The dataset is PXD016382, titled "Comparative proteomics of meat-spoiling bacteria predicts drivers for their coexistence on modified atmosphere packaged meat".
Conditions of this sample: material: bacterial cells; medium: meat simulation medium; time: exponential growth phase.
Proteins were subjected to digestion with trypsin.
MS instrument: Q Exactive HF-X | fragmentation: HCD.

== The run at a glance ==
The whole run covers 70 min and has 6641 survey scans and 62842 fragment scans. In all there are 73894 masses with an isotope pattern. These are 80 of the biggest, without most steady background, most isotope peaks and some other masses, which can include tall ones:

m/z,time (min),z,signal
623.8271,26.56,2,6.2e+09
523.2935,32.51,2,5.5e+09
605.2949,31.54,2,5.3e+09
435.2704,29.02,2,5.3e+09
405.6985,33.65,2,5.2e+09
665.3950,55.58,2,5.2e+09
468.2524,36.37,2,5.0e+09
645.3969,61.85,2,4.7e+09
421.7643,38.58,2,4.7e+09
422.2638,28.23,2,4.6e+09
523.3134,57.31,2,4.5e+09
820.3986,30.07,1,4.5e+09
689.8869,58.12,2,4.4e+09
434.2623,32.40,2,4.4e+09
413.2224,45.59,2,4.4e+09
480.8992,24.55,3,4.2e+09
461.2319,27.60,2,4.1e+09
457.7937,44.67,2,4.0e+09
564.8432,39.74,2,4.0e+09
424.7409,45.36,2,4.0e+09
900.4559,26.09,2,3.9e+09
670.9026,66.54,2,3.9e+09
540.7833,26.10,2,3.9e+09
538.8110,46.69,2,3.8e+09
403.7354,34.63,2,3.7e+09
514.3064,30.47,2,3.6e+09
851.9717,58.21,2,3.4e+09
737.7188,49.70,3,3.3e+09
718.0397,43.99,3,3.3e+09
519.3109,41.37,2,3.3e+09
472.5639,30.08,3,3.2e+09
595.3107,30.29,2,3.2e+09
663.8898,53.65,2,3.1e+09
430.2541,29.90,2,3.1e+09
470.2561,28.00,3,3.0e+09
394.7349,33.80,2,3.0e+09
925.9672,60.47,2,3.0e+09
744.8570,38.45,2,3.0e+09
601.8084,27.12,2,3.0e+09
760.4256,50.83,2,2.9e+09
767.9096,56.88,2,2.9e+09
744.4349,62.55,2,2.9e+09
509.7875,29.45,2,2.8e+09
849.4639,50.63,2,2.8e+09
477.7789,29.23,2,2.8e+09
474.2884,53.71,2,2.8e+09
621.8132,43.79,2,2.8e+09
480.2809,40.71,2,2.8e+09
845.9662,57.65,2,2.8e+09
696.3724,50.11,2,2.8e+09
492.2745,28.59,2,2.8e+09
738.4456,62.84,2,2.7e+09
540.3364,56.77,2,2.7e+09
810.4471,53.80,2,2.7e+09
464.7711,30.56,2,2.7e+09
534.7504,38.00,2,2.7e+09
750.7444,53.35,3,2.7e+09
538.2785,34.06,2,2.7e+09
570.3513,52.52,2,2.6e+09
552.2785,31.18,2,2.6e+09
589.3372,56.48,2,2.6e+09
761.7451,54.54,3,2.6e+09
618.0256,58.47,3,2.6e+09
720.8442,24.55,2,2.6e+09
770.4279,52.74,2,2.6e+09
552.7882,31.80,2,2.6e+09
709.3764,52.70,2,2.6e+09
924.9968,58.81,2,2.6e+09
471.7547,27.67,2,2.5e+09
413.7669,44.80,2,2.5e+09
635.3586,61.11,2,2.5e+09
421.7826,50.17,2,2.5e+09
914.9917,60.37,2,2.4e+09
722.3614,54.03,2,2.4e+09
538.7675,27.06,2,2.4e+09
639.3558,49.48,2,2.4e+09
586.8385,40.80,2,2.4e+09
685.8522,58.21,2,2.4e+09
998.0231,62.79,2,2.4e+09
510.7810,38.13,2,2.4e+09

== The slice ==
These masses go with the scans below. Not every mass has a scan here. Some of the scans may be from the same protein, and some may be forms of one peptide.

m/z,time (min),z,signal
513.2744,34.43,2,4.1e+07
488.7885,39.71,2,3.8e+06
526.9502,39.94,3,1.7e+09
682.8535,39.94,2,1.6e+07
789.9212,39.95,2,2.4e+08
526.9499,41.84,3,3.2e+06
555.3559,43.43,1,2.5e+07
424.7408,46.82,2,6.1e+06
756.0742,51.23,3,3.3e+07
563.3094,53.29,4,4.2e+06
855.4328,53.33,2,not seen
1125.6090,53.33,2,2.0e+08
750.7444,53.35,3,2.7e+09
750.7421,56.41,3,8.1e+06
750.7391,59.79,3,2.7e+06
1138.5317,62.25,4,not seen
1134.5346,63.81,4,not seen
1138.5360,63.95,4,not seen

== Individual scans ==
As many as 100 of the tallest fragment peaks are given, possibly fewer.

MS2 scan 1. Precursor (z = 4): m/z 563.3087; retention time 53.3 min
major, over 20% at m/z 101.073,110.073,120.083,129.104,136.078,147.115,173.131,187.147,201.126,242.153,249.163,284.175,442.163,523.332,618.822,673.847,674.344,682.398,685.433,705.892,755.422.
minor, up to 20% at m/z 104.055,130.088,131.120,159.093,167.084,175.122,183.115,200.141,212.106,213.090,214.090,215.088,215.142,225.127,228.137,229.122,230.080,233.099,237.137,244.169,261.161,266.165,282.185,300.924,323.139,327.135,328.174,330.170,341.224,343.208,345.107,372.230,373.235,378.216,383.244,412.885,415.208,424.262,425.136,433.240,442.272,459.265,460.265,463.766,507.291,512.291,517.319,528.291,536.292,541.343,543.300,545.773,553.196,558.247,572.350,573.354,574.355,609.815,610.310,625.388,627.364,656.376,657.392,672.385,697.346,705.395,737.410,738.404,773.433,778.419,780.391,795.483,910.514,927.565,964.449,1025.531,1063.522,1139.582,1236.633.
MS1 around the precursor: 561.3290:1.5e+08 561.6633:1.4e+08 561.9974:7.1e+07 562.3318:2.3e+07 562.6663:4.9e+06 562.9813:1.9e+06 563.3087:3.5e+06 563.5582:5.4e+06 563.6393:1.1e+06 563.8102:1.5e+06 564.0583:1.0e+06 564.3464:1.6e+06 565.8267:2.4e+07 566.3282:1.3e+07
Rank 1: LQVTVMTIQPNDDIGLEVHK, secure
Protein: Cupin type-2 domain-containing protein (BN424_mp0067, A0A1Z5AYQ9)
Peak identities: 147.115 -> y1; 284.175 -> y2; 383.244 -> y3; 512.291 -> y4; 682.398 -> y6; 228.137 -> y6^3; 795.483 -> y7; 910.514 -> y8; 1025.531 -> y9; 1139.582 -> y10; 1236.633 -> y11; 618.822 -> y11^2; 412.885 -> y11^3; 242.153 -> b2; 341.224 -> b3; 442.272 -> b4; 541.343 -> b5; 672.385 -> b6; 773.433 -> b7; 129.104 -> y1-H2O; 130.088 -> y1-NH3; 266.165 -> y2-H2O; 609.815 -> y11-H2O^2; 610.310 -> y11-NH3^2; 673.847 -> y12-H2O^2; 674.344 -> y12-NH3^2; 225.127 -> b2-NH3; 424.262 -> b4-H2O; 523.332 -> b5-H2O; 755.422 -> b7-H2O; 173.131 -> VT-CO internal; 183.115 -> VT-H2O internal; 187.147 -> TI-CO internal; 201.126 -> VT internal; 212.106 -> PN internal; 215.088 -> MT-H2O internal; 215.142 -> TI internal; 229.122 -> DI internal; 230.080 -> ND internal; 233.099 -> MT internal; 237.137 -> VH internal; 327.135 -> PND internal; 345.107 -> NDD internal; 442.163 -> PNDD internal; 101.073 -> Q immonium; 104.055 -> M immonium; 110.073 -> H immonium

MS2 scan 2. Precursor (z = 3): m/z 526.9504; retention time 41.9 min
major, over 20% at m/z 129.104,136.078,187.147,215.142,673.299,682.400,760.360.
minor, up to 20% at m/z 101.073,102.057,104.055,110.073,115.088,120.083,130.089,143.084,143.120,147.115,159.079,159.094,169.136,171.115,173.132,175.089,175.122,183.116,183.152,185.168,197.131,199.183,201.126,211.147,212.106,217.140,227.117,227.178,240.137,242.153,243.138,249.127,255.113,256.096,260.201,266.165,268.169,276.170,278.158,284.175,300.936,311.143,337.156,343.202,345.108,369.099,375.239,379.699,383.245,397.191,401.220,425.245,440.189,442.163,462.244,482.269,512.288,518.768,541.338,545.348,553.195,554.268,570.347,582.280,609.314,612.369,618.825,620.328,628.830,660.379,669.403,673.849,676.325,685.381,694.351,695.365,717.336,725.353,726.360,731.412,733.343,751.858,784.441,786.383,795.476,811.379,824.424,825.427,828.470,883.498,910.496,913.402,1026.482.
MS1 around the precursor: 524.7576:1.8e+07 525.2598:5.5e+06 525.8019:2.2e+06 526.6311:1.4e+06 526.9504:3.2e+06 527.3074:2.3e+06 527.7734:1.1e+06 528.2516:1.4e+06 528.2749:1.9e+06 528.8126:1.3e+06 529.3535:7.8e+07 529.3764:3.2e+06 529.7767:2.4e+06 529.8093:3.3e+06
Relative to scan 1, this peptide measures about 671.38 Da lighter. The peaks in common include that scan's y1, y2, y3, y4, y6, y7 and y11^2.
Rank 1: TIQPNDDIGLEVHK, secure
Protein: Cupin type-2 domain-containing protein (BN424_mp0067, A0A1Z5AYQ9)
Peak identities: 147.115 -> y1; 284.175 -> y2; 383.245 -> y3; 512.288 -> y4; 682.400 -> y6; 795.476 -> y7; 618.825 -> y11^2; 215.142 -> b2; 343.202 -> b3; 129.104 -> y1-H2O; 130.089 -> y1-NH3; 266.165 -> y2-H2O; 673.849 -> y12-H2O^2; 197.131 -> b2-H2O; 187.147 -> a2; 345.108 -> NDD internal; 442.163 -> PNDD internal; 101.073 -> Q immonium; 102.057 -> E immonium; 110.073 -> H immonium

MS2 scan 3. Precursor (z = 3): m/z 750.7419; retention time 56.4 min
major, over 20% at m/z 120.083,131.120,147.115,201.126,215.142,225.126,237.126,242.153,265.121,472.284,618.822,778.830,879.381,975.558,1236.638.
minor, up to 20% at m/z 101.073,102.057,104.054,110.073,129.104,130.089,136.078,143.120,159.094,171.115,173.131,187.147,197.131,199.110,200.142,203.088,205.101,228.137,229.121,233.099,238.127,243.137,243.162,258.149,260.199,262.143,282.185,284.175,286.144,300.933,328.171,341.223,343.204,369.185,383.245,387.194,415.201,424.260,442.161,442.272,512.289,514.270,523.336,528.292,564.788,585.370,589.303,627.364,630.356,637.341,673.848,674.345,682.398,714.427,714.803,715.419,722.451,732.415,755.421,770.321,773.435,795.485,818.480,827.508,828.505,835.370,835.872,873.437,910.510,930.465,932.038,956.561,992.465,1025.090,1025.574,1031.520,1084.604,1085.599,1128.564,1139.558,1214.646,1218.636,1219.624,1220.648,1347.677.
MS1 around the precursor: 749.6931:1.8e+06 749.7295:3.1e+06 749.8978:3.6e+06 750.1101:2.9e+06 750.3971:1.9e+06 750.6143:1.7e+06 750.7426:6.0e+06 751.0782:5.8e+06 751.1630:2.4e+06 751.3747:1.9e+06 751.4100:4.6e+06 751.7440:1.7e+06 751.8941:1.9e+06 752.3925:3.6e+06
The same neutral mass as scan 1, at another charge, but 3 min later. Shared peaks include scan 1's y2, y3, y4, y6, y7, y8, y11 and y11^2.
Rank 1: LQVTVMTIQPNDDIGLEVHK, secure
Protein: Cupin type-2 domain-containing protein (BN424_mp0067, A0A1Z5AYQ9)
Peak identities: 147.115 -> y1; 284.175 -> y2; 383.245 -> y3; 512.289 -> y4; 682.398 -> y6; 795.485 -> y7; 910.510 -> y8; 1236.638 -> y11; 618.822 -> y11^2; 637.341 -> y17^3; 242.153 -> b2; 341.223 -> b3; 442.272 -> b4; 773.435 -> b7; 129.104 -> y1-H2O; 130.089 -> y1-NH3; 1218.636 -> y11-H2O; 1347.677 -> y12-NH3; 673.848 -> y12-H2O^2; 674.345 -> y12-NH3^2; 225.126 -> b2-NH3; 424.260 -> b4-H2O; 523.336 -> b5-H2O; 755.421 -> b7-H2O; 286.144 -> DIG internal; 343.204 -> TIQ internal; 442.161 -> PNDD internal; 101.073 -> Q immonium; 102.057 -> E immonium; 104.054 -> M immonium; 110.073 -> H immonium

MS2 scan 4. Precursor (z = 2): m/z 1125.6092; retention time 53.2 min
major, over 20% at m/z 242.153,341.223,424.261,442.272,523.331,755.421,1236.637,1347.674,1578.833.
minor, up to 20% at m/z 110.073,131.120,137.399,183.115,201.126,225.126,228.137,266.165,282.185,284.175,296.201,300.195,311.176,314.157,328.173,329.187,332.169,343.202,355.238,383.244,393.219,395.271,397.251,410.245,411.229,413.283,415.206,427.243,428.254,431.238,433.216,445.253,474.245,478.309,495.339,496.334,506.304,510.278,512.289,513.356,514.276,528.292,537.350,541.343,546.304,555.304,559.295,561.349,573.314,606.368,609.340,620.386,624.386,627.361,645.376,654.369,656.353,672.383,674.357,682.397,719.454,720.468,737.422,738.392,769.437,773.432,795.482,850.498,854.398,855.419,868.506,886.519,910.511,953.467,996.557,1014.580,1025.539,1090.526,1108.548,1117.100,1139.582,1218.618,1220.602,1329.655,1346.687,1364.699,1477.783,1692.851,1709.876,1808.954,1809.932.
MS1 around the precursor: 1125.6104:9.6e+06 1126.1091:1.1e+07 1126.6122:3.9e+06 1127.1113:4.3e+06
The same neutral mass as scan 3, at another charge, but 3 min earlier. Shared peaks include scan 3's b7, y2, y3, y4, y6, y7, y8 and y11.
Rank 1: LQVTVMTIQPNDDIGLEVHK, secure
Protein: Cupin type-2 domain-containing protein (BN424_mp0067, A0A1Z5AYQ9)
Peak identities: 284.175 -> y2; 383.244 -> y3; 512.289 -> y4; 682.397 -> y6; 795.482 -> y7; 910.511 -> y8; 1025.539 -> y9; 1139.582 -> y10; 1236.637 -> y11; 1364.699 -> y12; 1477.783 -> y13; 1578.833 -> y14; 1709.876 -> y15; 1808.954 -> y16; 242.153 -> b2; 341.223 -> b3; 442.272 -> b4; 541.343 -> b5; 672.383 -> b6; 773.432 -> b7; 886.519 -> b8; 1014.580 -> b9; 266.165 -> y2-H2O; 1218.618 -> y11-H2O; 1346.687 -> y12-H2O; 1347.674 -> y12-NH3; 1692.851 -> y15-NH3; 225.126 -> b2-NH3; 424.261 -> b4-H2O; 523.331 -> b5-H2O; 654.369 -> b6-H2O; 755.421 -> b7-H2O; 868.506 -> b8-H2O; 1117.100 -> precursor-NH3^2; 183.115 -> VT-H2O internal; 201.126 -> VT internal; 228.137 -> QV internal; 282.185 -> VTV-H2O internal; 300.195 -> VTV internal; 311.176 -> QVT-H2O internal; 314.157 -> TVM-H2O internal; 329.187 -> QVT internal; 332.169 -> TVM internal; 343.202 -> TIQ internal; 428.254 -> QVTV internal; 431.238 -> VTVM internal; 433.216 -> TVMT internal; 445.253 -> VMTI internal; 474.245 -> MTIQ internal; 110.073 -> H immonium

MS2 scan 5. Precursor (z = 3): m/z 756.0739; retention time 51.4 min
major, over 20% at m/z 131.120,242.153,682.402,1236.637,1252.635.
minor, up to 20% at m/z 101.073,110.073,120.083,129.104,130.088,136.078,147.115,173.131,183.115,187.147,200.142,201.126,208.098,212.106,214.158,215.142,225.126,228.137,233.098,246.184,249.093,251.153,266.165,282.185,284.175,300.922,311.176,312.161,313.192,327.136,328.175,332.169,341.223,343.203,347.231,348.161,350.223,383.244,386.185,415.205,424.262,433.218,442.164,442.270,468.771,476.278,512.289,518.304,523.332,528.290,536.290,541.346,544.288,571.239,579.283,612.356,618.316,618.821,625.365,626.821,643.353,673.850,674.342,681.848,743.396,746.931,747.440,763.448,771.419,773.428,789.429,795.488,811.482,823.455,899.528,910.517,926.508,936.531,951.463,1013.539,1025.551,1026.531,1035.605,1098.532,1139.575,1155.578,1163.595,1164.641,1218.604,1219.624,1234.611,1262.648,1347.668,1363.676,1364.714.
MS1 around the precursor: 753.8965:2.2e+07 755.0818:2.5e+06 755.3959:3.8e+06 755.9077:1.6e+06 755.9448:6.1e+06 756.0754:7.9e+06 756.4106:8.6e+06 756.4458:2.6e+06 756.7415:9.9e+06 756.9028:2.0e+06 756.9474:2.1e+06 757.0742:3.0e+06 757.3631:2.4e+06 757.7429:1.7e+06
Against scan 1, this peptide measures about 15.99 Da heavier. The peaks in common include that scan's y4, y6, y7, y8, y9, y10, y11 and y11^2. Moved by the same mass: that scan's b7 to 789.429.
Rank 1: LQVTVM(+15.99)TIQPNDDIGLEVHK, secure
Protein: Cupin type-2 domain-containing protein (BN424_mp0067, A0A1Z5AYQ9)
Peak identities: 147.115 -> y1; 284.175 -> y2; 383.244 -> y3; 512.289 -> y4; 625.365 -> y5; 313.192 -> y5^2; 682.402 -> y6; 795.488 -> y7; 910.517 -> y8; 1025.551 -> y9; 1139.575 -> y10; 1236.637 -> y11; 618.821 -> y11^2; 1364.714 -> y12; 242.153 -> b2; 341.223 -> b3; 442.270 -> b4; 541.346 -> b5; 789.429 -> b7; 129.104 -> y1-H2O; 130.088 -> y1-NH3; 266.165 -> y2-H2O; 1219.624 -> y11-NH3; 1347.668 -> y12-NH3; 673.850 -> y12-H2O^2; 674.342 -> y12-NH3^2; 225.126 -> b2-NH3; 424.262 -> b4-H2O; 523.332 -> b5-H2O; 771.419 -> b7-H2O; 1013.539 -> b9-NH3; 214.158 -> a2; 173.131 -> VT-CO internal; 183.115 -> VT-H2O internal; 187.147 -> TI-CO internal; 200.142 -> QV-CO internal; 201.126 -> VT internal; 212.106 -> PN internal; 215.142 -> TI internal; 228.137 -> QV internal; 249.093 -> M(+15.99)T internal; 327.136 -> PND internal; 343.203 -> TIQ internal; 348.161 -> TVM(+15.99) internal; 442.164 -> PNDD internal; 101.073 -> Q immonium; 110.073 -> H immonium
Likely co-fragmented peptide: RNDLIPNLVETVK [z=2] - 246.184 -> y2; 347.231 -> y3; 386.185 -> b3; 476.278 -> y4; 612.356 -> b5; 823.455 -> b7; 899.528 -> y8; 1035.605 -> b9

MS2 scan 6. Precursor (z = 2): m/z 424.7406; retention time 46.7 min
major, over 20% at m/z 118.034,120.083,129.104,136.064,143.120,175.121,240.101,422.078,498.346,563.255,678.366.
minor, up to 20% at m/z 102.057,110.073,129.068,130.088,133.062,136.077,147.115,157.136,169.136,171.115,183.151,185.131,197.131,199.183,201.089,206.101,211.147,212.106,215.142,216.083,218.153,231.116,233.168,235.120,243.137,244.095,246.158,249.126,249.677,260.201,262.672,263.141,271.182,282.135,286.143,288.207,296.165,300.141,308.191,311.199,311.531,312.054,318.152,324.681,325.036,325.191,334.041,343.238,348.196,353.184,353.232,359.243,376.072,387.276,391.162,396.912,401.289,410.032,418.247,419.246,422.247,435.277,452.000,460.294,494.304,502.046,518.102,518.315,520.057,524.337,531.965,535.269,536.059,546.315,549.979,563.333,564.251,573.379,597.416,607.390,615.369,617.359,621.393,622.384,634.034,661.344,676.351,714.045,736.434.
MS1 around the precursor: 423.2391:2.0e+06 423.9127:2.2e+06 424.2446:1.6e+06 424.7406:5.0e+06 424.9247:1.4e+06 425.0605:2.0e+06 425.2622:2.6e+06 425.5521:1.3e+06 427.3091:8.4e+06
Rank 1: GIDQFIR, secure
Protein: Cupin type-2 domain-containing protein (BN424_mp0067, A0A1Z5AYQ9)
Peak identities: 175.121 -> y1; 288.207 -> y2; 435.277 -> y3; 563.333 -> y4; 678.366 -> y5; 171.115 -> b2; 286.143 -> b3; 271.182 -> y2-NH3; 418.247 -> y3-NH3; 546.315 -> y4-NH3; 661.344 -> y5-NH3; 143.120 -> a2; 120.083 -> F immonium

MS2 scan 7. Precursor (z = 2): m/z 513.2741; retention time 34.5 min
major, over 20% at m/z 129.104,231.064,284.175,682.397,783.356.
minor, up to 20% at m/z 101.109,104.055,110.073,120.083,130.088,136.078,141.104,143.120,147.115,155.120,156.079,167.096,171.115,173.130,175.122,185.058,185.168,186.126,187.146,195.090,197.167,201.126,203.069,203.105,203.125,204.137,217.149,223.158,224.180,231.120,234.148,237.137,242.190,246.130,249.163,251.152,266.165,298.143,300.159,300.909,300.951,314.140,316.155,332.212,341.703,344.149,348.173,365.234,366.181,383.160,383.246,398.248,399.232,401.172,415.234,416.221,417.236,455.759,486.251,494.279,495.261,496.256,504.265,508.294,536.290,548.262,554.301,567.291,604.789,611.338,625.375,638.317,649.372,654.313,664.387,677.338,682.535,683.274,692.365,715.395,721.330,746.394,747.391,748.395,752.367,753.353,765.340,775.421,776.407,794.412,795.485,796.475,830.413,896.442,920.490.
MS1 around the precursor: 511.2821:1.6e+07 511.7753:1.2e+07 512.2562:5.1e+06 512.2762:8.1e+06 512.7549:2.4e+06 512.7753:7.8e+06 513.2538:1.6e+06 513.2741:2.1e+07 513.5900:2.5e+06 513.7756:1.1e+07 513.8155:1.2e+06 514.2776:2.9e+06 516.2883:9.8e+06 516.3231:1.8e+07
Relative to scan 2, the neutral mass is about 553.30 Da lighter. Recurring here: that scan's y1, y2, y3, y6 and y7.
Rank 1: DDIGLEVHK, secure
Protein: Cupin type-2 domain-containing protein (BN424_mp0067, A0A1Z5AYQ9)
Peak identities: 147.115 -> y1; 284.175 -> y2; 383.246 -> y3; 625.375 -> y5; 682.397 -> y6; 341.703 -> y6^2; 795.485 -> y7; 398.248 -> y7^2; 455.759 -> y8^2; 231.064 -> b2; 344.149 -> b3; 401.172 -> b4; 129.104 -> y1-H2O; 130.088 -> y1-NH3; 266.165 -> y2-H2O; 365.234 -> y3-H2O; 494.279 -> y4-H2O; 495.261 -> y4-NH3; 664.387 -> y6-H2O; 383.160 -> b4-H2O; 203.069 -> a2; 316.155 -> a3; 504.265 -> precursor-H2O^2; 143.120 -> IG-CO internal; 171.115 -> IG internal; 237.137 -> VH internal; 300.159 -> GLE internal; 348.173 -> EVH-H2O internal; 366.181 -> EVH internal; 399.232 -> DIGL internal; 101.109 -> K immonium; 110.073 -> H immonium

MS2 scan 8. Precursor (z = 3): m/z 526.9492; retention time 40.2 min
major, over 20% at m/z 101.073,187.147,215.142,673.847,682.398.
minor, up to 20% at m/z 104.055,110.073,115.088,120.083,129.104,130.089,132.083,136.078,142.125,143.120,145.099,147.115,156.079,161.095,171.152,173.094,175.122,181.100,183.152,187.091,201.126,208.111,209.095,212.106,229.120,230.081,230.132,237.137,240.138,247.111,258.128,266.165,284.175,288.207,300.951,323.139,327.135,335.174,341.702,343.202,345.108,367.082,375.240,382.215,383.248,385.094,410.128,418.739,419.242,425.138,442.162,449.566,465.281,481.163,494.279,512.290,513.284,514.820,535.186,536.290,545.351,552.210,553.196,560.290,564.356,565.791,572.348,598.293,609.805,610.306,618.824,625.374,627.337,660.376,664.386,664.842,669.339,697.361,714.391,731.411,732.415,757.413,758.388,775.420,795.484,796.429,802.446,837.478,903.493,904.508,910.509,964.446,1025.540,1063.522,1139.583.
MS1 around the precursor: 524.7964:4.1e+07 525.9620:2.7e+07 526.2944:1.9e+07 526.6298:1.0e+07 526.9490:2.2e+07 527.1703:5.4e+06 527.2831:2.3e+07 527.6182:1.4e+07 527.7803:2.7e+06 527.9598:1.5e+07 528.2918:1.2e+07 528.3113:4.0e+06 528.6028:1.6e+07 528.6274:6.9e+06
The same precursor as scan 2, but 2 min earlier. The peaks in common include that scan's b3, y1, y2, y3, y4, y6, y7 and y11^2.
Rank 1: TIQPNDDIGLEVHK, secure
Protein: Cupin type-2 domain-containing protein (BN424_mp0067, A0A1Z5AYQ9)
Peak identities: 147.115 -> y1; 284.175 -> y2; 383.248 -> y3; 512.290 -> y4; 625.374 -> y5; 682.398 -> y6; 341.702 -> y6^2; 795.484 -> y7; 910.509 -> y8; 1025.540 -> y9; 1139.583 -> y10; 618.824 -> y11^2; 215.142 -> b2; 343.202 -> b3; 129.104 -> y1-H2O; 130.089 -> y1-NH3; 266.165 -> y2-H2O; 494.279 -> y4-H2O; 664.386 -> y6-H2O; 610.306 -> y11-NH3^2; 673.847 -> y12-H2O^2; 536.290 -> b5-H2O; 187.147 -> a2; 201.126 -> DI-CO internal; 212.106 -> PN internal; 229.120 -> DI internal; 230.081 -> ND internal; 237.137 -> VH internal; 327.135 -> PND internal; 345.108 -> NDD internal; 442.162 -> PNDD internal; 101.073 -> Q immonium; 110.073 -> H immonium

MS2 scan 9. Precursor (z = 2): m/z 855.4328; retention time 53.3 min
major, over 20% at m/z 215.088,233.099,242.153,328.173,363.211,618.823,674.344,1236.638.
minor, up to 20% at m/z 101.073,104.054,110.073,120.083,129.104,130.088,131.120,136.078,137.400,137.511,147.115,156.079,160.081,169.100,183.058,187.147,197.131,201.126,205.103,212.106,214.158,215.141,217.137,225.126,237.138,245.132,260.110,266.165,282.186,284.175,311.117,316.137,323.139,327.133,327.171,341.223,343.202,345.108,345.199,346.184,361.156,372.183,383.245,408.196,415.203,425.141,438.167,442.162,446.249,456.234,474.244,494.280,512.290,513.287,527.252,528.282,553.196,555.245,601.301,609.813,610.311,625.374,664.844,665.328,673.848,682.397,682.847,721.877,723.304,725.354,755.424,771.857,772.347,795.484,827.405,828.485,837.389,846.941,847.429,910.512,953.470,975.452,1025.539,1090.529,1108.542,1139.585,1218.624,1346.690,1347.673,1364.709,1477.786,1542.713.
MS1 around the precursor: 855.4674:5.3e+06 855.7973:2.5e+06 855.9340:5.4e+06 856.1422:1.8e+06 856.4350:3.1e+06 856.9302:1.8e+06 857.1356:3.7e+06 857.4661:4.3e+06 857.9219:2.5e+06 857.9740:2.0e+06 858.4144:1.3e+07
Compared with scan 2, this peptide measures about 131.02 Da heavier. Shared peaks include that scan's y1, y2, y3, y4, y6, y7 and y11^2.
Rank 1: MTIQPNDDIGLEVHK, probable
Protein: Cupin type-2 domain-containing protein (BN424_mp0067, A0A1Z5AYQ9)
Peak identities: 147.115 -> y1; 284.175 -> y2; 383.245 -> y3; 512.290 -> y4; 625.374 -> y5; 682.397 -> y6; 795.484 -> y7; 910.512 -> y8; 1025.539 -> y9; 1139.585 -> y10; 1236.638 -> y11; 618.823 -> y11^2; 1364.709 -> y12; 682.847 -> y12^2; 1477.786 -> y13; 233.099 -> b2; 346.184 -> b3; 474.244 -> b4; 129.104 -> y1-H2O; 130.088 -> y1-NH3; 266.165 -> y2-H2O; 494.280 -> y4-H2O; 1218.624 -> y11-H2O; 609.813 -> y11-H2O^2; 610.311 -> y11-NH3^2; 1346.690 -> y12-H2O; 1347.673 -> y12-NH3; 673.848 -> y12-H2O^2; 674.344 -> y12-NH3^2; 215.088 -> b2-H2O; 328.173 -> b3-H2O; 456.234 -> b4-H2O; 205.103 -> a2; 446.249 -> a4; 187.147 -> TI-CO internal; 197.131 -> TI-H2O internal; 212.106 -> PN internal; 214.158 -> IQ-CO internal; 215.141 -> TI internal; 237.138 -> VH internal; 242.153 -> IQ internal; 327.133 -> PND internal; 343.202 -> TIQ internal; 345.108 -> NDD internal; 442.162 -> PNDD internal; 555.245 -> PNDDI internal; 101.073 -> Q immonium; 104.054 -> M immonium; 110.073 -> H immonium

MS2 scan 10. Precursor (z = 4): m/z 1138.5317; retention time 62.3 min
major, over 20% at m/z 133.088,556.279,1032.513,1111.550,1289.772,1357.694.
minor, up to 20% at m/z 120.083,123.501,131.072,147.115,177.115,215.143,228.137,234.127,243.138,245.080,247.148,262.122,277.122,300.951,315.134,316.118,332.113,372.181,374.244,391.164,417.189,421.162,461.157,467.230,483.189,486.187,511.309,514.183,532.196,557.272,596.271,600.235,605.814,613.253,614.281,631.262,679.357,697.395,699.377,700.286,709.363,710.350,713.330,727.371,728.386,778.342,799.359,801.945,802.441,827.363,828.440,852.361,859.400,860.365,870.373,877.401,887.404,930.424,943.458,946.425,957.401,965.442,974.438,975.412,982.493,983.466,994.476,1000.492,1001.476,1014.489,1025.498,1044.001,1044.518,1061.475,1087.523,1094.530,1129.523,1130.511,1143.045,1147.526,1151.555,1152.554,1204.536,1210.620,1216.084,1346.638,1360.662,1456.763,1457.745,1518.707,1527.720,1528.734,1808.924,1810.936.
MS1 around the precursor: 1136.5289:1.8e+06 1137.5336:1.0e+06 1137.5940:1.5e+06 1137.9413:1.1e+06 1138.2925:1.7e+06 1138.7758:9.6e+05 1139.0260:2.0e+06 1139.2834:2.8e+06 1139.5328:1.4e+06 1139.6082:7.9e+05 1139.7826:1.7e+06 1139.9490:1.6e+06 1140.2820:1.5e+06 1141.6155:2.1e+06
Rank 1: IEEGQGLC(+57.02)LM(+15.99)GPSEDNLNFEQSVSEDEAVFVPADMWHNIK, secure
Protein: Cupin type-2 domain-containing protein (BN424_mp0067, A0A1Z5AYQ9)
Peak identities: 147.115 -> y1; 374.244 -> y3; 511.309 -> y4; 697.395 -> y5; 828.440 -> y6; 943.458 -> y7; 1014.489 -> y8; 1111.550 -> y9; 556.279 -> y9^2; 1210.620 -> y10; 605.814 -> y10^2; 1357.694 -> y11; 679.357 -> y11^2; 1456.763 -> y12; 994.476 -> y17^2; 1044.001 -> y18^2; 1087.523 -> y19^2; 1151.555 -> y20^2; 1216.084 -> y21^2; 1346.638 -> y23^2; 243.138 -> b2; 372.181 -> b3; 614.281 -> b6; 727.371 -> b7; 887.404 -> b8; 1000.492 -> b9; 1147.526 -> b10; 1204.536 -> b11; 1094.530 -> y9-NH3; 1143.045 -> y20-NH3^2; 596.271 -> b6-H2O; 709.363 -> b7-H2O; 710.350 -> b7-NH3; 870.373 -> b8-NH3; 983.466 -> b9-NH3; 1129.523 -> b10-H2O; 1130.511 -> b10-NH3; 215.143 -> a2; 699.377 -> a7; 228.137 -> NL internal; 234.127 -> NF-CO internal; 245.080 -> ED internal; 247.148 -> VF internal; 262.122 -> NF internal; 277.122 -> FE internal; 315.134 -> EGQ internal; 316.118 -> EEG internal; 332.113 -> SED internal; 391.164 -> NFE internal; 421.162 -> C(+57.02)LM(+15.99) internal; 461.157 -> SEDE internal; 120.083 -> F immonium

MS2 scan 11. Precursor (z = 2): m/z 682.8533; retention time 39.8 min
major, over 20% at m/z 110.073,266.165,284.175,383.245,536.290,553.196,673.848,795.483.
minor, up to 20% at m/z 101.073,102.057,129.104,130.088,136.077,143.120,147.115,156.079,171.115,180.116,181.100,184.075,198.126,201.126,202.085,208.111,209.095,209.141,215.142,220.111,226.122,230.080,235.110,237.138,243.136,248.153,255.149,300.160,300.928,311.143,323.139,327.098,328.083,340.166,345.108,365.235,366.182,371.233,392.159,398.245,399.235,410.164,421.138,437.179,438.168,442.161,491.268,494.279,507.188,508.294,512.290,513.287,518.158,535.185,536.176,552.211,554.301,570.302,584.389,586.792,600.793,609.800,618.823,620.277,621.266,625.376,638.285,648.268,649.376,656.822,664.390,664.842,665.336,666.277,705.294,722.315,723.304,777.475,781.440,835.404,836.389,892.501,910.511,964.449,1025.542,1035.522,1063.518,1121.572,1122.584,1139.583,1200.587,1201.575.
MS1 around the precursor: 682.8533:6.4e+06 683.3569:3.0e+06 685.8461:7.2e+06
Compared with scan 8, the neutral mass is about 214.13 Da lighter. The two peak together, so the shorter may have broken off the longer in the ion source. The peaks in common include that scan's y3, y4, y5, y7, y8, y9, y10 and y11^2.
Rank 1: QPNDDIGLEVHK, secure
Protein: Cupin type-2 domain-containing protein (BN424_mp0067, A0A1Z5AYQ9)
Peak identities: 147.115 -> y1; 284.175 -> y2; 383.245 -> y3; 512.290 -> y4; 625.376 -> y5; 795.483 -> y7; 398.245 -> y7^2; 910.511 -> y8; 1025.542 -> y9; 1139.583 -> y10; 618.823 -> y11^2; 226.122 -> b2; 340.166 -> b3; 609.800 -> b11^2; 129.104 -> y1-H2O; 130.088 -> y1-NH3; 266.165 -> y2-H2O; 365.235 -> y3-H2O; 494.279 -> y4-H2O; 664.390 -> y6-H2O; 777.475 -> y7-H2O; 892.501 -> y8-H2O; 1121.572 -> y10-H2O; 208.111 -> b2-H2O; 209.095 -> b2-NH3; 323.139 -> b3-NH3; 437.179 -> b4-H2O; 438.168 -> b4-NH3; 552.211 -> b5-H2O; 553.196 -> b5-NH3; 666.277 -> b6-NH3; 722.315 -> b7-H2O; 723.304 -> b7-NH3; 835.404 -> b8-H2O; 836.389 -> b8-NH3; 964.449 -> b9-H2O; 1063.518 -> b10-H2O; 1200.587 -> b11-H2O; 1201.575 -> b11-NH3; 600.793 -> b11-H2O^2; 101.073 -> a1; 198.126 -> a2; 673.848 -> precursor-H2O^2; 143.120 -> IG-CO internal; 171.115 -> IG internal; 202.085 -> ND-CO internal; 209.141 -> VH-CO internal; 215.142 -> LE-CO internal; 230.080 -> ND internal; 237.138 -> VH internal; 243.136 -> LE internal; 300.160 -> GLE internal; 345.108 -> NDD internal; 366.182 -> EVH internal; 442.161 -> PNDD internal; 102.057 -> E immonium; 110.073 -> H immonium; 1122.584 -> y10-H2O isotope

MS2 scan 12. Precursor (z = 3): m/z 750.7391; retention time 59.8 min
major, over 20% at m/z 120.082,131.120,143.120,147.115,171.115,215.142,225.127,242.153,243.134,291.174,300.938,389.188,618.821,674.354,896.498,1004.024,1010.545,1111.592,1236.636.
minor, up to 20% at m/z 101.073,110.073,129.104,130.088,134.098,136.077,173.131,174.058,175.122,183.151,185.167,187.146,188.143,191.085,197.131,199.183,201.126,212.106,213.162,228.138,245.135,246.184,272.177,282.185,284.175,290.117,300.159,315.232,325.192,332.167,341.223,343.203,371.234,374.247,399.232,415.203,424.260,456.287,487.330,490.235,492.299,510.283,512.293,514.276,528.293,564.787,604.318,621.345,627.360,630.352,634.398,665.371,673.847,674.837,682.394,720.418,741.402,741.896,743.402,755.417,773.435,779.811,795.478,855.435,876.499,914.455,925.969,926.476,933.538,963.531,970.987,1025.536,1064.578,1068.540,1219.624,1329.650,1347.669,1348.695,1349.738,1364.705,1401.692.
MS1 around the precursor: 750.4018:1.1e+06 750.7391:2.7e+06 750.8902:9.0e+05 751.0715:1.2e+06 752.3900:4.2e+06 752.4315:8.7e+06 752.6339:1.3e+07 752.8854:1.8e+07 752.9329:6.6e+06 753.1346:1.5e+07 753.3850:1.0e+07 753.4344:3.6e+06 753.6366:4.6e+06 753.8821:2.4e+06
Same neutral mass as scan 4, at another charge, but 7 min later. The peaks in common include that scan's b7, y2, y4, y6, y7, y9, y11 and y12.
Rank 1: LQVTVMTIQPNDDIGLEVHK, secure
Protein: Cupin type-2 domain-containing protein (BN424_mp0067, A0A1Z5AYQ9)
Peak identities: 147.115 -> y1; 284.175 -> y2; 512.293 -> y4; 682.394 -> y6; 795.478 -> y7; 1025.536 -> y9; 1236.636 -> y11; 618.821 -> y11^2; 1364.705 -> y12; 855.435 -> y15^2; 242.153 -> b2; 341.223 -> b3; 773.435 -> b7; 129.104 -> y1-H2O; 130.088 -> y1-NH3; 665.371 -> y6-NH3; 1219.624 -> y11-NH3; 1347.669 -> y12-NH3; 673.847 -> y12-H2O^2; 225.127 -> b2-NH3; 424.260 -> b4-H2O; 755.417 -> b7-H2O; 300.159 -> GLE internal; 325.192 -> TIQ-H2O internal; 332.167 -> TVM internal; 343.203 -> TIQ internal; 399.232 -> DIGL internal; 101.073 -> Q immonium; 110.073 -> H immonium

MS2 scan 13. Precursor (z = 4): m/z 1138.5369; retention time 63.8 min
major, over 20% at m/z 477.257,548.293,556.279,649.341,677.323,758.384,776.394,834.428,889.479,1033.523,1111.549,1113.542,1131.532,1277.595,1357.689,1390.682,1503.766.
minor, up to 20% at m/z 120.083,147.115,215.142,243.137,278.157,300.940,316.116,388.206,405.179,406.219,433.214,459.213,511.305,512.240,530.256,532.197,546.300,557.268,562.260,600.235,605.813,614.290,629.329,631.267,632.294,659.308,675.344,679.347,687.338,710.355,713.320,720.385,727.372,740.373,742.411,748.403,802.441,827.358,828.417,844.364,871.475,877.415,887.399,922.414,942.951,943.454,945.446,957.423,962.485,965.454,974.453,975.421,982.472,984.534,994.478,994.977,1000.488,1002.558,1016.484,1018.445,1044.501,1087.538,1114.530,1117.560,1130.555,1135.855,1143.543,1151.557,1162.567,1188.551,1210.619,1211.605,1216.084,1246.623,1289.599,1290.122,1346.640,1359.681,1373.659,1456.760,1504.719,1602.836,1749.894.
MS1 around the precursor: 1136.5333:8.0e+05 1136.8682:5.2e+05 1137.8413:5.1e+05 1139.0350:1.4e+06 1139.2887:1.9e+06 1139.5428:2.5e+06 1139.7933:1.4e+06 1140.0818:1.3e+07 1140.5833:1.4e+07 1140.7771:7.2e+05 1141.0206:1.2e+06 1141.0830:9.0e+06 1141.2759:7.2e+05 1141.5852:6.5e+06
The same precursor as scan 10, but 2 min later. The peaks in common include that scan's y11, y11^2, y12, y17^2, y19^2, y20^2, y21^2 and y23^2.
Rank 1: IEEGQGLC(+57.02)LM(+15.99)GPSEDNLNFEQSVSEDEAVFVPADMWHNIK, probable
Protein: Cupin type-2 domain-containing protein (BN424_mp0067, A0A1Z5AYQ9)
Peak identities: 147.115 -> y1; 511.305 -> y4; 943.454 -> y7; 1111.549 -> y9; 556.279 -> y9^2; 1210.619 -> y10; 605.813 -> y10^2; 1357.689 -> y11; 679.347 -> y11^2; 1456.760 -> y12; 994.478 -> y17^2; 1087.538 -> y19^2; 1151.557 -> y20^2; 1216.084 -> y21^2; 1346.640 -> y23^2; 243.137 -> b2; 557.268 -> b5; 614.290 -> b6; 727.372 -> b7; 887.399 -> b8; 1000.488 -> b9; 982.472 -> b9-H2O; 215.142 -> a2; 316.116 -> EEG internal; 405.179 -> FEQ internal; 120.083 -> F immonium; 994.977 -> y17^2 isotope

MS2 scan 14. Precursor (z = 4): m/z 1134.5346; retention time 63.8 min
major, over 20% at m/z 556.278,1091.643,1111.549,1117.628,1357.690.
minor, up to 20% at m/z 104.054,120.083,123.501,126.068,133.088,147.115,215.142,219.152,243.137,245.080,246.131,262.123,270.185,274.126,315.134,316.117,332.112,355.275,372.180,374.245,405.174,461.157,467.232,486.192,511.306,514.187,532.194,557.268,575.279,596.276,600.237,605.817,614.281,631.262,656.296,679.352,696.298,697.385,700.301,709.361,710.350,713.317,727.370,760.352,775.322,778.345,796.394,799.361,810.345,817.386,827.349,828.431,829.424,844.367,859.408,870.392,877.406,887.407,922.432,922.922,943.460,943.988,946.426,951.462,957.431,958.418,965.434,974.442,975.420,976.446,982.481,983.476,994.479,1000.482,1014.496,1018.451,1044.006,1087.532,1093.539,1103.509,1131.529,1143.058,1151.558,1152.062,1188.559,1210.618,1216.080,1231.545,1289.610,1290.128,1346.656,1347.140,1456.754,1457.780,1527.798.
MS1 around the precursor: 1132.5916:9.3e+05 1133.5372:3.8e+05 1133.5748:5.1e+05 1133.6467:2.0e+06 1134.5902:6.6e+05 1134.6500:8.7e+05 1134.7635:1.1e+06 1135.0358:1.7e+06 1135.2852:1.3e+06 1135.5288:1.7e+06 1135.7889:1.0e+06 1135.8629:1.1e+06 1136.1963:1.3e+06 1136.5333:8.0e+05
Relative to scan 10, this peptide measures about 15.99 Da lighter. Recurring here: that scan's y11^2, y12, y17^2, y18^2, y19^2, y20^2, y21^2 and y23^2. Shifted by that mass: that scan's b10 to 1131.529, b11 to 1188.559.
Rank 1: IEEGQGLC(+57.02)LMGPSEDNLNFEQSVSEDEAVFVPADMWHNIK, secure
Protein: Cupin type-2 domain-containing protein (BN424_mp0067, A0A1Z5AYQ9)
Peak identities: 147.115 -> y1; 374.245 -> y3; 511.306 -> y4; 697.385 -> y5; 828.431 -> y6; 943.460 -> y7; 1014.496 -> y8; 1111.549 -> y9; 556.278 -> y9^2; 1210.618 -> y10; 605.817 -> y10^2; 1357.690 -> y11; 679.352 -> y11^2; 1456.754 -> y12; 1527.798 -> y13; 994.479 -> y17^2; 1044.006 -> y18^2; 1087.532 -> y19^2; 1151.558 -> y20^2; 1216.080 -> y21^2; 1289.610 -> y22^2; 1346.656 -> y23^2; 243.137 -> b2; 372.180 -> b3; 557.268 -> b5; 614.281 -> b6; 727.370 -> b7; 887.407 -> b8; 1000.482 -> b9; 1131.529 -> b10; 1188.559 -> b11; 1093.539 -> y9-H2O; 1143.058 -> y20-NH3^2; 596.276 -> b6-H2O; 709.361 -> b7-H2O; 710.350 -> b7-NH3; 982.481 -> b9-H2O; 983.476 -> b9-NH3; 215.142 -> a2; 859.408 -> a8; 245.080 -> ED internal; 246.131 -> LC(+57.02)-CO internal; 262.123 -> NF internal; 274.126 -> LC(+57.02) internal; 315.134 -> EGQ internal; 316.117 -> EEG internal; 332.112 -> SED internal; 461.157 -> SEDE internal; 656.296 -> PSEDNL internal; 104.054 -> M immonium; 120.083 -> F immonium; 1152.062 -> y20^2 isotope

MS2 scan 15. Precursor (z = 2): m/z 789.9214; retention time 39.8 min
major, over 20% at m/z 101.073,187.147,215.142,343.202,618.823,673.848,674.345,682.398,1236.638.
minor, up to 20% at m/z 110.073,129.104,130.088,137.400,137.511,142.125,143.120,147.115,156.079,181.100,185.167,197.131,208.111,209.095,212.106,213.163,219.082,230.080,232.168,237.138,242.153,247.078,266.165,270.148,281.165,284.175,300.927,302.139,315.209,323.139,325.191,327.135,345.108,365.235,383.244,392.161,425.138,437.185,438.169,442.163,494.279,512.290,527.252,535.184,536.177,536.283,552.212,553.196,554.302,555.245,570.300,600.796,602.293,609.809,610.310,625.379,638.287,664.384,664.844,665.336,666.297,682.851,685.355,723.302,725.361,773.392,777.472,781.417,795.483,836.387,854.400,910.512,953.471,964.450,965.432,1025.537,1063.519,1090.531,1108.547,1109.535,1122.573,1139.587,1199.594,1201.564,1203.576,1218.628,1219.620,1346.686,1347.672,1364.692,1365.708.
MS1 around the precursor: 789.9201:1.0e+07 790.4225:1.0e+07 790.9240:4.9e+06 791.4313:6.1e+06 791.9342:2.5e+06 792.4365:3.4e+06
Same neutral mass as scan 2, in a different charge state, but 2 min earlier. The peaks in common include that scan's b3, y1, y2, y3, y4, y6, y7 and y11^2.
Rank 1: TIQPNDDIGLEVHK, secure
Protein: Cupin type-2 domain-containing protein (BN424_mp0067, A0A1Z5AYQ9)
Peak identities: 147.115 -> y1; 284.175 -> y2; 383.244 -> y3; 512.290 -> y4; 625.379 -> y5; 682.398 -> y6; 795.483 -> y7; 910.512 -> y8; 1025.537 -> y9; 1139.587 -> y10; 570.300 -> y10^2; 1236.638 -> y11; 618.823 -> y11^2; 1364.692 -> y12; 682.851 -> y12^2; 215.142 -> b2; 343.202 -> b3; 554.302 -> b5; 129.104 -> y1-H2O; 130.088 -> y1-NH3; 266.165 -> y2-H2O; 365.235 -> y3-H2O; 494.279 -> y4-H2O; 664.384 -> y6-H2O; 777.472 -> y7-H2O; 1218.628 -> y11-H2O; 1219.620 -> y11-NH3; 610.310 -> y11-NH3^2; 1346.686 -> y12-H2O; 1347.672 -> y12-NH3; 673.848 -> y12-H2O^2; 674.345 -> y12-NH3^2; 197.131 -> b2-H2O; 325.191 -> b3-H2O; 187.147 -> a2; 315.209 -> a3; 212.106 -> PN internal; 230.080 -> ND internal; 237.138 -> VH internal; 242.153 -> IQ internal; 327.135 -> PND internal; 345.108 -> NDD internal; 442.163 -> PNDD internal; 555.245 -> PNDDI internal; 101.073 -> Q immonium; 110.073 -> H immonium

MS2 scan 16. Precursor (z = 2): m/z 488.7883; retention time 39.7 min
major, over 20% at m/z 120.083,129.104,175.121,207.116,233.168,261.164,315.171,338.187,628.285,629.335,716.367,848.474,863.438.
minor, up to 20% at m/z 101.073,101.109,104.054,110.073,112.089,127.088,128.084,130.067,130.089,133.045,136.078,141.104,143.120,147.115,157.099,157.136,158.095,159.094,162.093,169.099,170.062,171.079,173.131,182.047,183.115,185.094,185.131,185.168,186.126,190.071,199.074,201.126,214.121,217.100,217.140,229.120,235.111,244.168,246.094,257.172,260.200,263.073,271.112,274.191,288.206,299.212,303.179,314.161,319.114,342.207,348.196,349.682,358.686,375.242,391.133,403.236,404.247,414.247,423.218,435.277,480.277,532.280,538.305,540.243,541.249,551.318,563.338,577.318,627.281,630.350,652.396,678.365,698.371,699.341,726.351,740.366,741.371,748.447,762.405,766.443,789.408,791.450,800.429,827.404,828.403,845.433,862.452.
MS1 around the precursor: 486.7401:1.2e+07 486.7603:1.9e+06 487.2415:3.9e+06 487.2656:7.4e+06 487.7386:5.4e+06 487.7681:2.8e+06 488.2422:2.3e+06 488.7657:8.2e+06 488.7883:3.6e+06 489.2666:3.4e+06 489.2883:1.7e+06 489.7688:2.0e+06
Relative to scan 6, this peptide measures about 128.10 Da heavier. Recurring here: scan 6's y1, y2, y3, y4 and y5. Moved by the same mass: that scan's b2 to 299.212 (b3 here).
Rank 1: KGIDQFIR, secure
Protein: Cupin type-2 domain-containing protein (BN424_mp0067, A0A1Z5AYQ9)
Peak identities: 175.121 -> y1; 288.206 -> y2; 435.277 -> y3; 563.338 -> y4; 678.365 -> y5; 791.450 -> y6; 848.474 -> y7; 186.126 -> b2; 299.212 -> b3; 158.095 -> y1-NH3; 169.099 -> b2-NH3; 101.109 -> a1; 480.277 -> precursor-NH3^2; 101.073 -> Q immonium; 112.089 -> R-NH3 immonium; 120.083 -> F immonium

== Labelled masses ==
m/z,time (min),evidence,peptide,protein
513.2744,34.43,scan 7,DDIGLEVHK,Cupin type-2 domain-containing protein (A0A1Z5AYQ9)
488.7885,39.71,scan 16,KGIDQFIR,Cupin type-2 domain-containing protein (A0A1Z5AYQ9)
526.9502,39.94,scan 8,TIQPNDDIGLEVHK,Cupin type-2 domain-containing protein (A0A1Z5AYQ9)
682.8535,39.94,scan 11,QPNDDIGLEVHK,Cupin type-2 domain-containing protein (A0A1Z5AYQ9)
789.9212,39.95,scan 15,TIQPNDDIGLEVHK,Cupin type-2 domain-containing protein (A0A1Z5AYQ9)
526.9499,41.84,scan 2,TIQPNDDIGLEVHK,Cupin type-2 domain-containing protein (A0A1Z5AYQ9)
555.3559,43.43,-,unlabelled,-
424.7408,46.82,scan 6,GIDQFIR,Cupin type-2 domain-containing protein (A0A1Z5AYQ9)
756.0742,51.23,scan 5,LQVTVM(+15.99)TIQPNDDIGLEVHK,Cupin type-2 domain-containing protein (A0A1Z5AYQ9)
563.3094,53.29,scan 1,LQVTVMTIQPNDDIGLEVHK,Cupin type-2 domain-containing protein (A0A1Z5AYQ9)
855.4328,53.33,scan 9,MTIQPNDDIGLEVHK,Cupin type-2 domain-containing protein (A0A1Z5AYQ9)
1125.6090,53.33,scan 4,LQVTVMTIQPNDDIGLEVHK,Cupin type-2 domain-containing protein (A0A1Z5AYQ9)
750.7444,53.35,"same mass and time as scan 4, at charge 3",LQVTVMTIQPNDDIGLEVHK,Cupin type-2 domain-containing protein (A0A1Z5AYQ9)
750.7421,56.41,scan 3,LQVTVMTIQPNDDIGLEVHK,Cupin type-2 domain-containing protein (A0A1Z5AYQ9)
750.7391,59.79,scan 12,LQVTVMTIQPNDDIGLEVHK,Cupin type-2 domain-containing protein (A0A1Z5AYQ9)
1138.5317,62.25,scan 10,IEEGQGLC(+57.02)LM(+15.99)GPSEDNLNFEQSVSEDEAVFVPADMWHNIK,Cupin type-2 domain-containing protein (A0A1Z5AYQ9)
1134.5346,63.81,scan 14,IEEGQGLC(+57.02)LMGPSEDNLNFEQSVSEDEAVFVPADMWHNIK,Cupin type-2 domain-containing protein (A0A1Z5AYQ9)
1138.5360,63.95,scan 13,IEEGQGLC(+57.02)LM(+15.99)GPSEDNLNFEQSVSEDEAVFVPADMWHNIK,Cupin type-2 domain-containing protein (A0A1Z5AYQ9)

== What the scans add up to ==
- Scans 1, 2, 3, 4, 5, 6, 7, 8, 9, 10, 11, 12, 13, 14, 15 and 16: 8 peptides of Cupin type-2 domain-containing protein (BN424_mp0067, A0A1Z5AYQ9). These scans cover residues 37-103 of its 135 residues.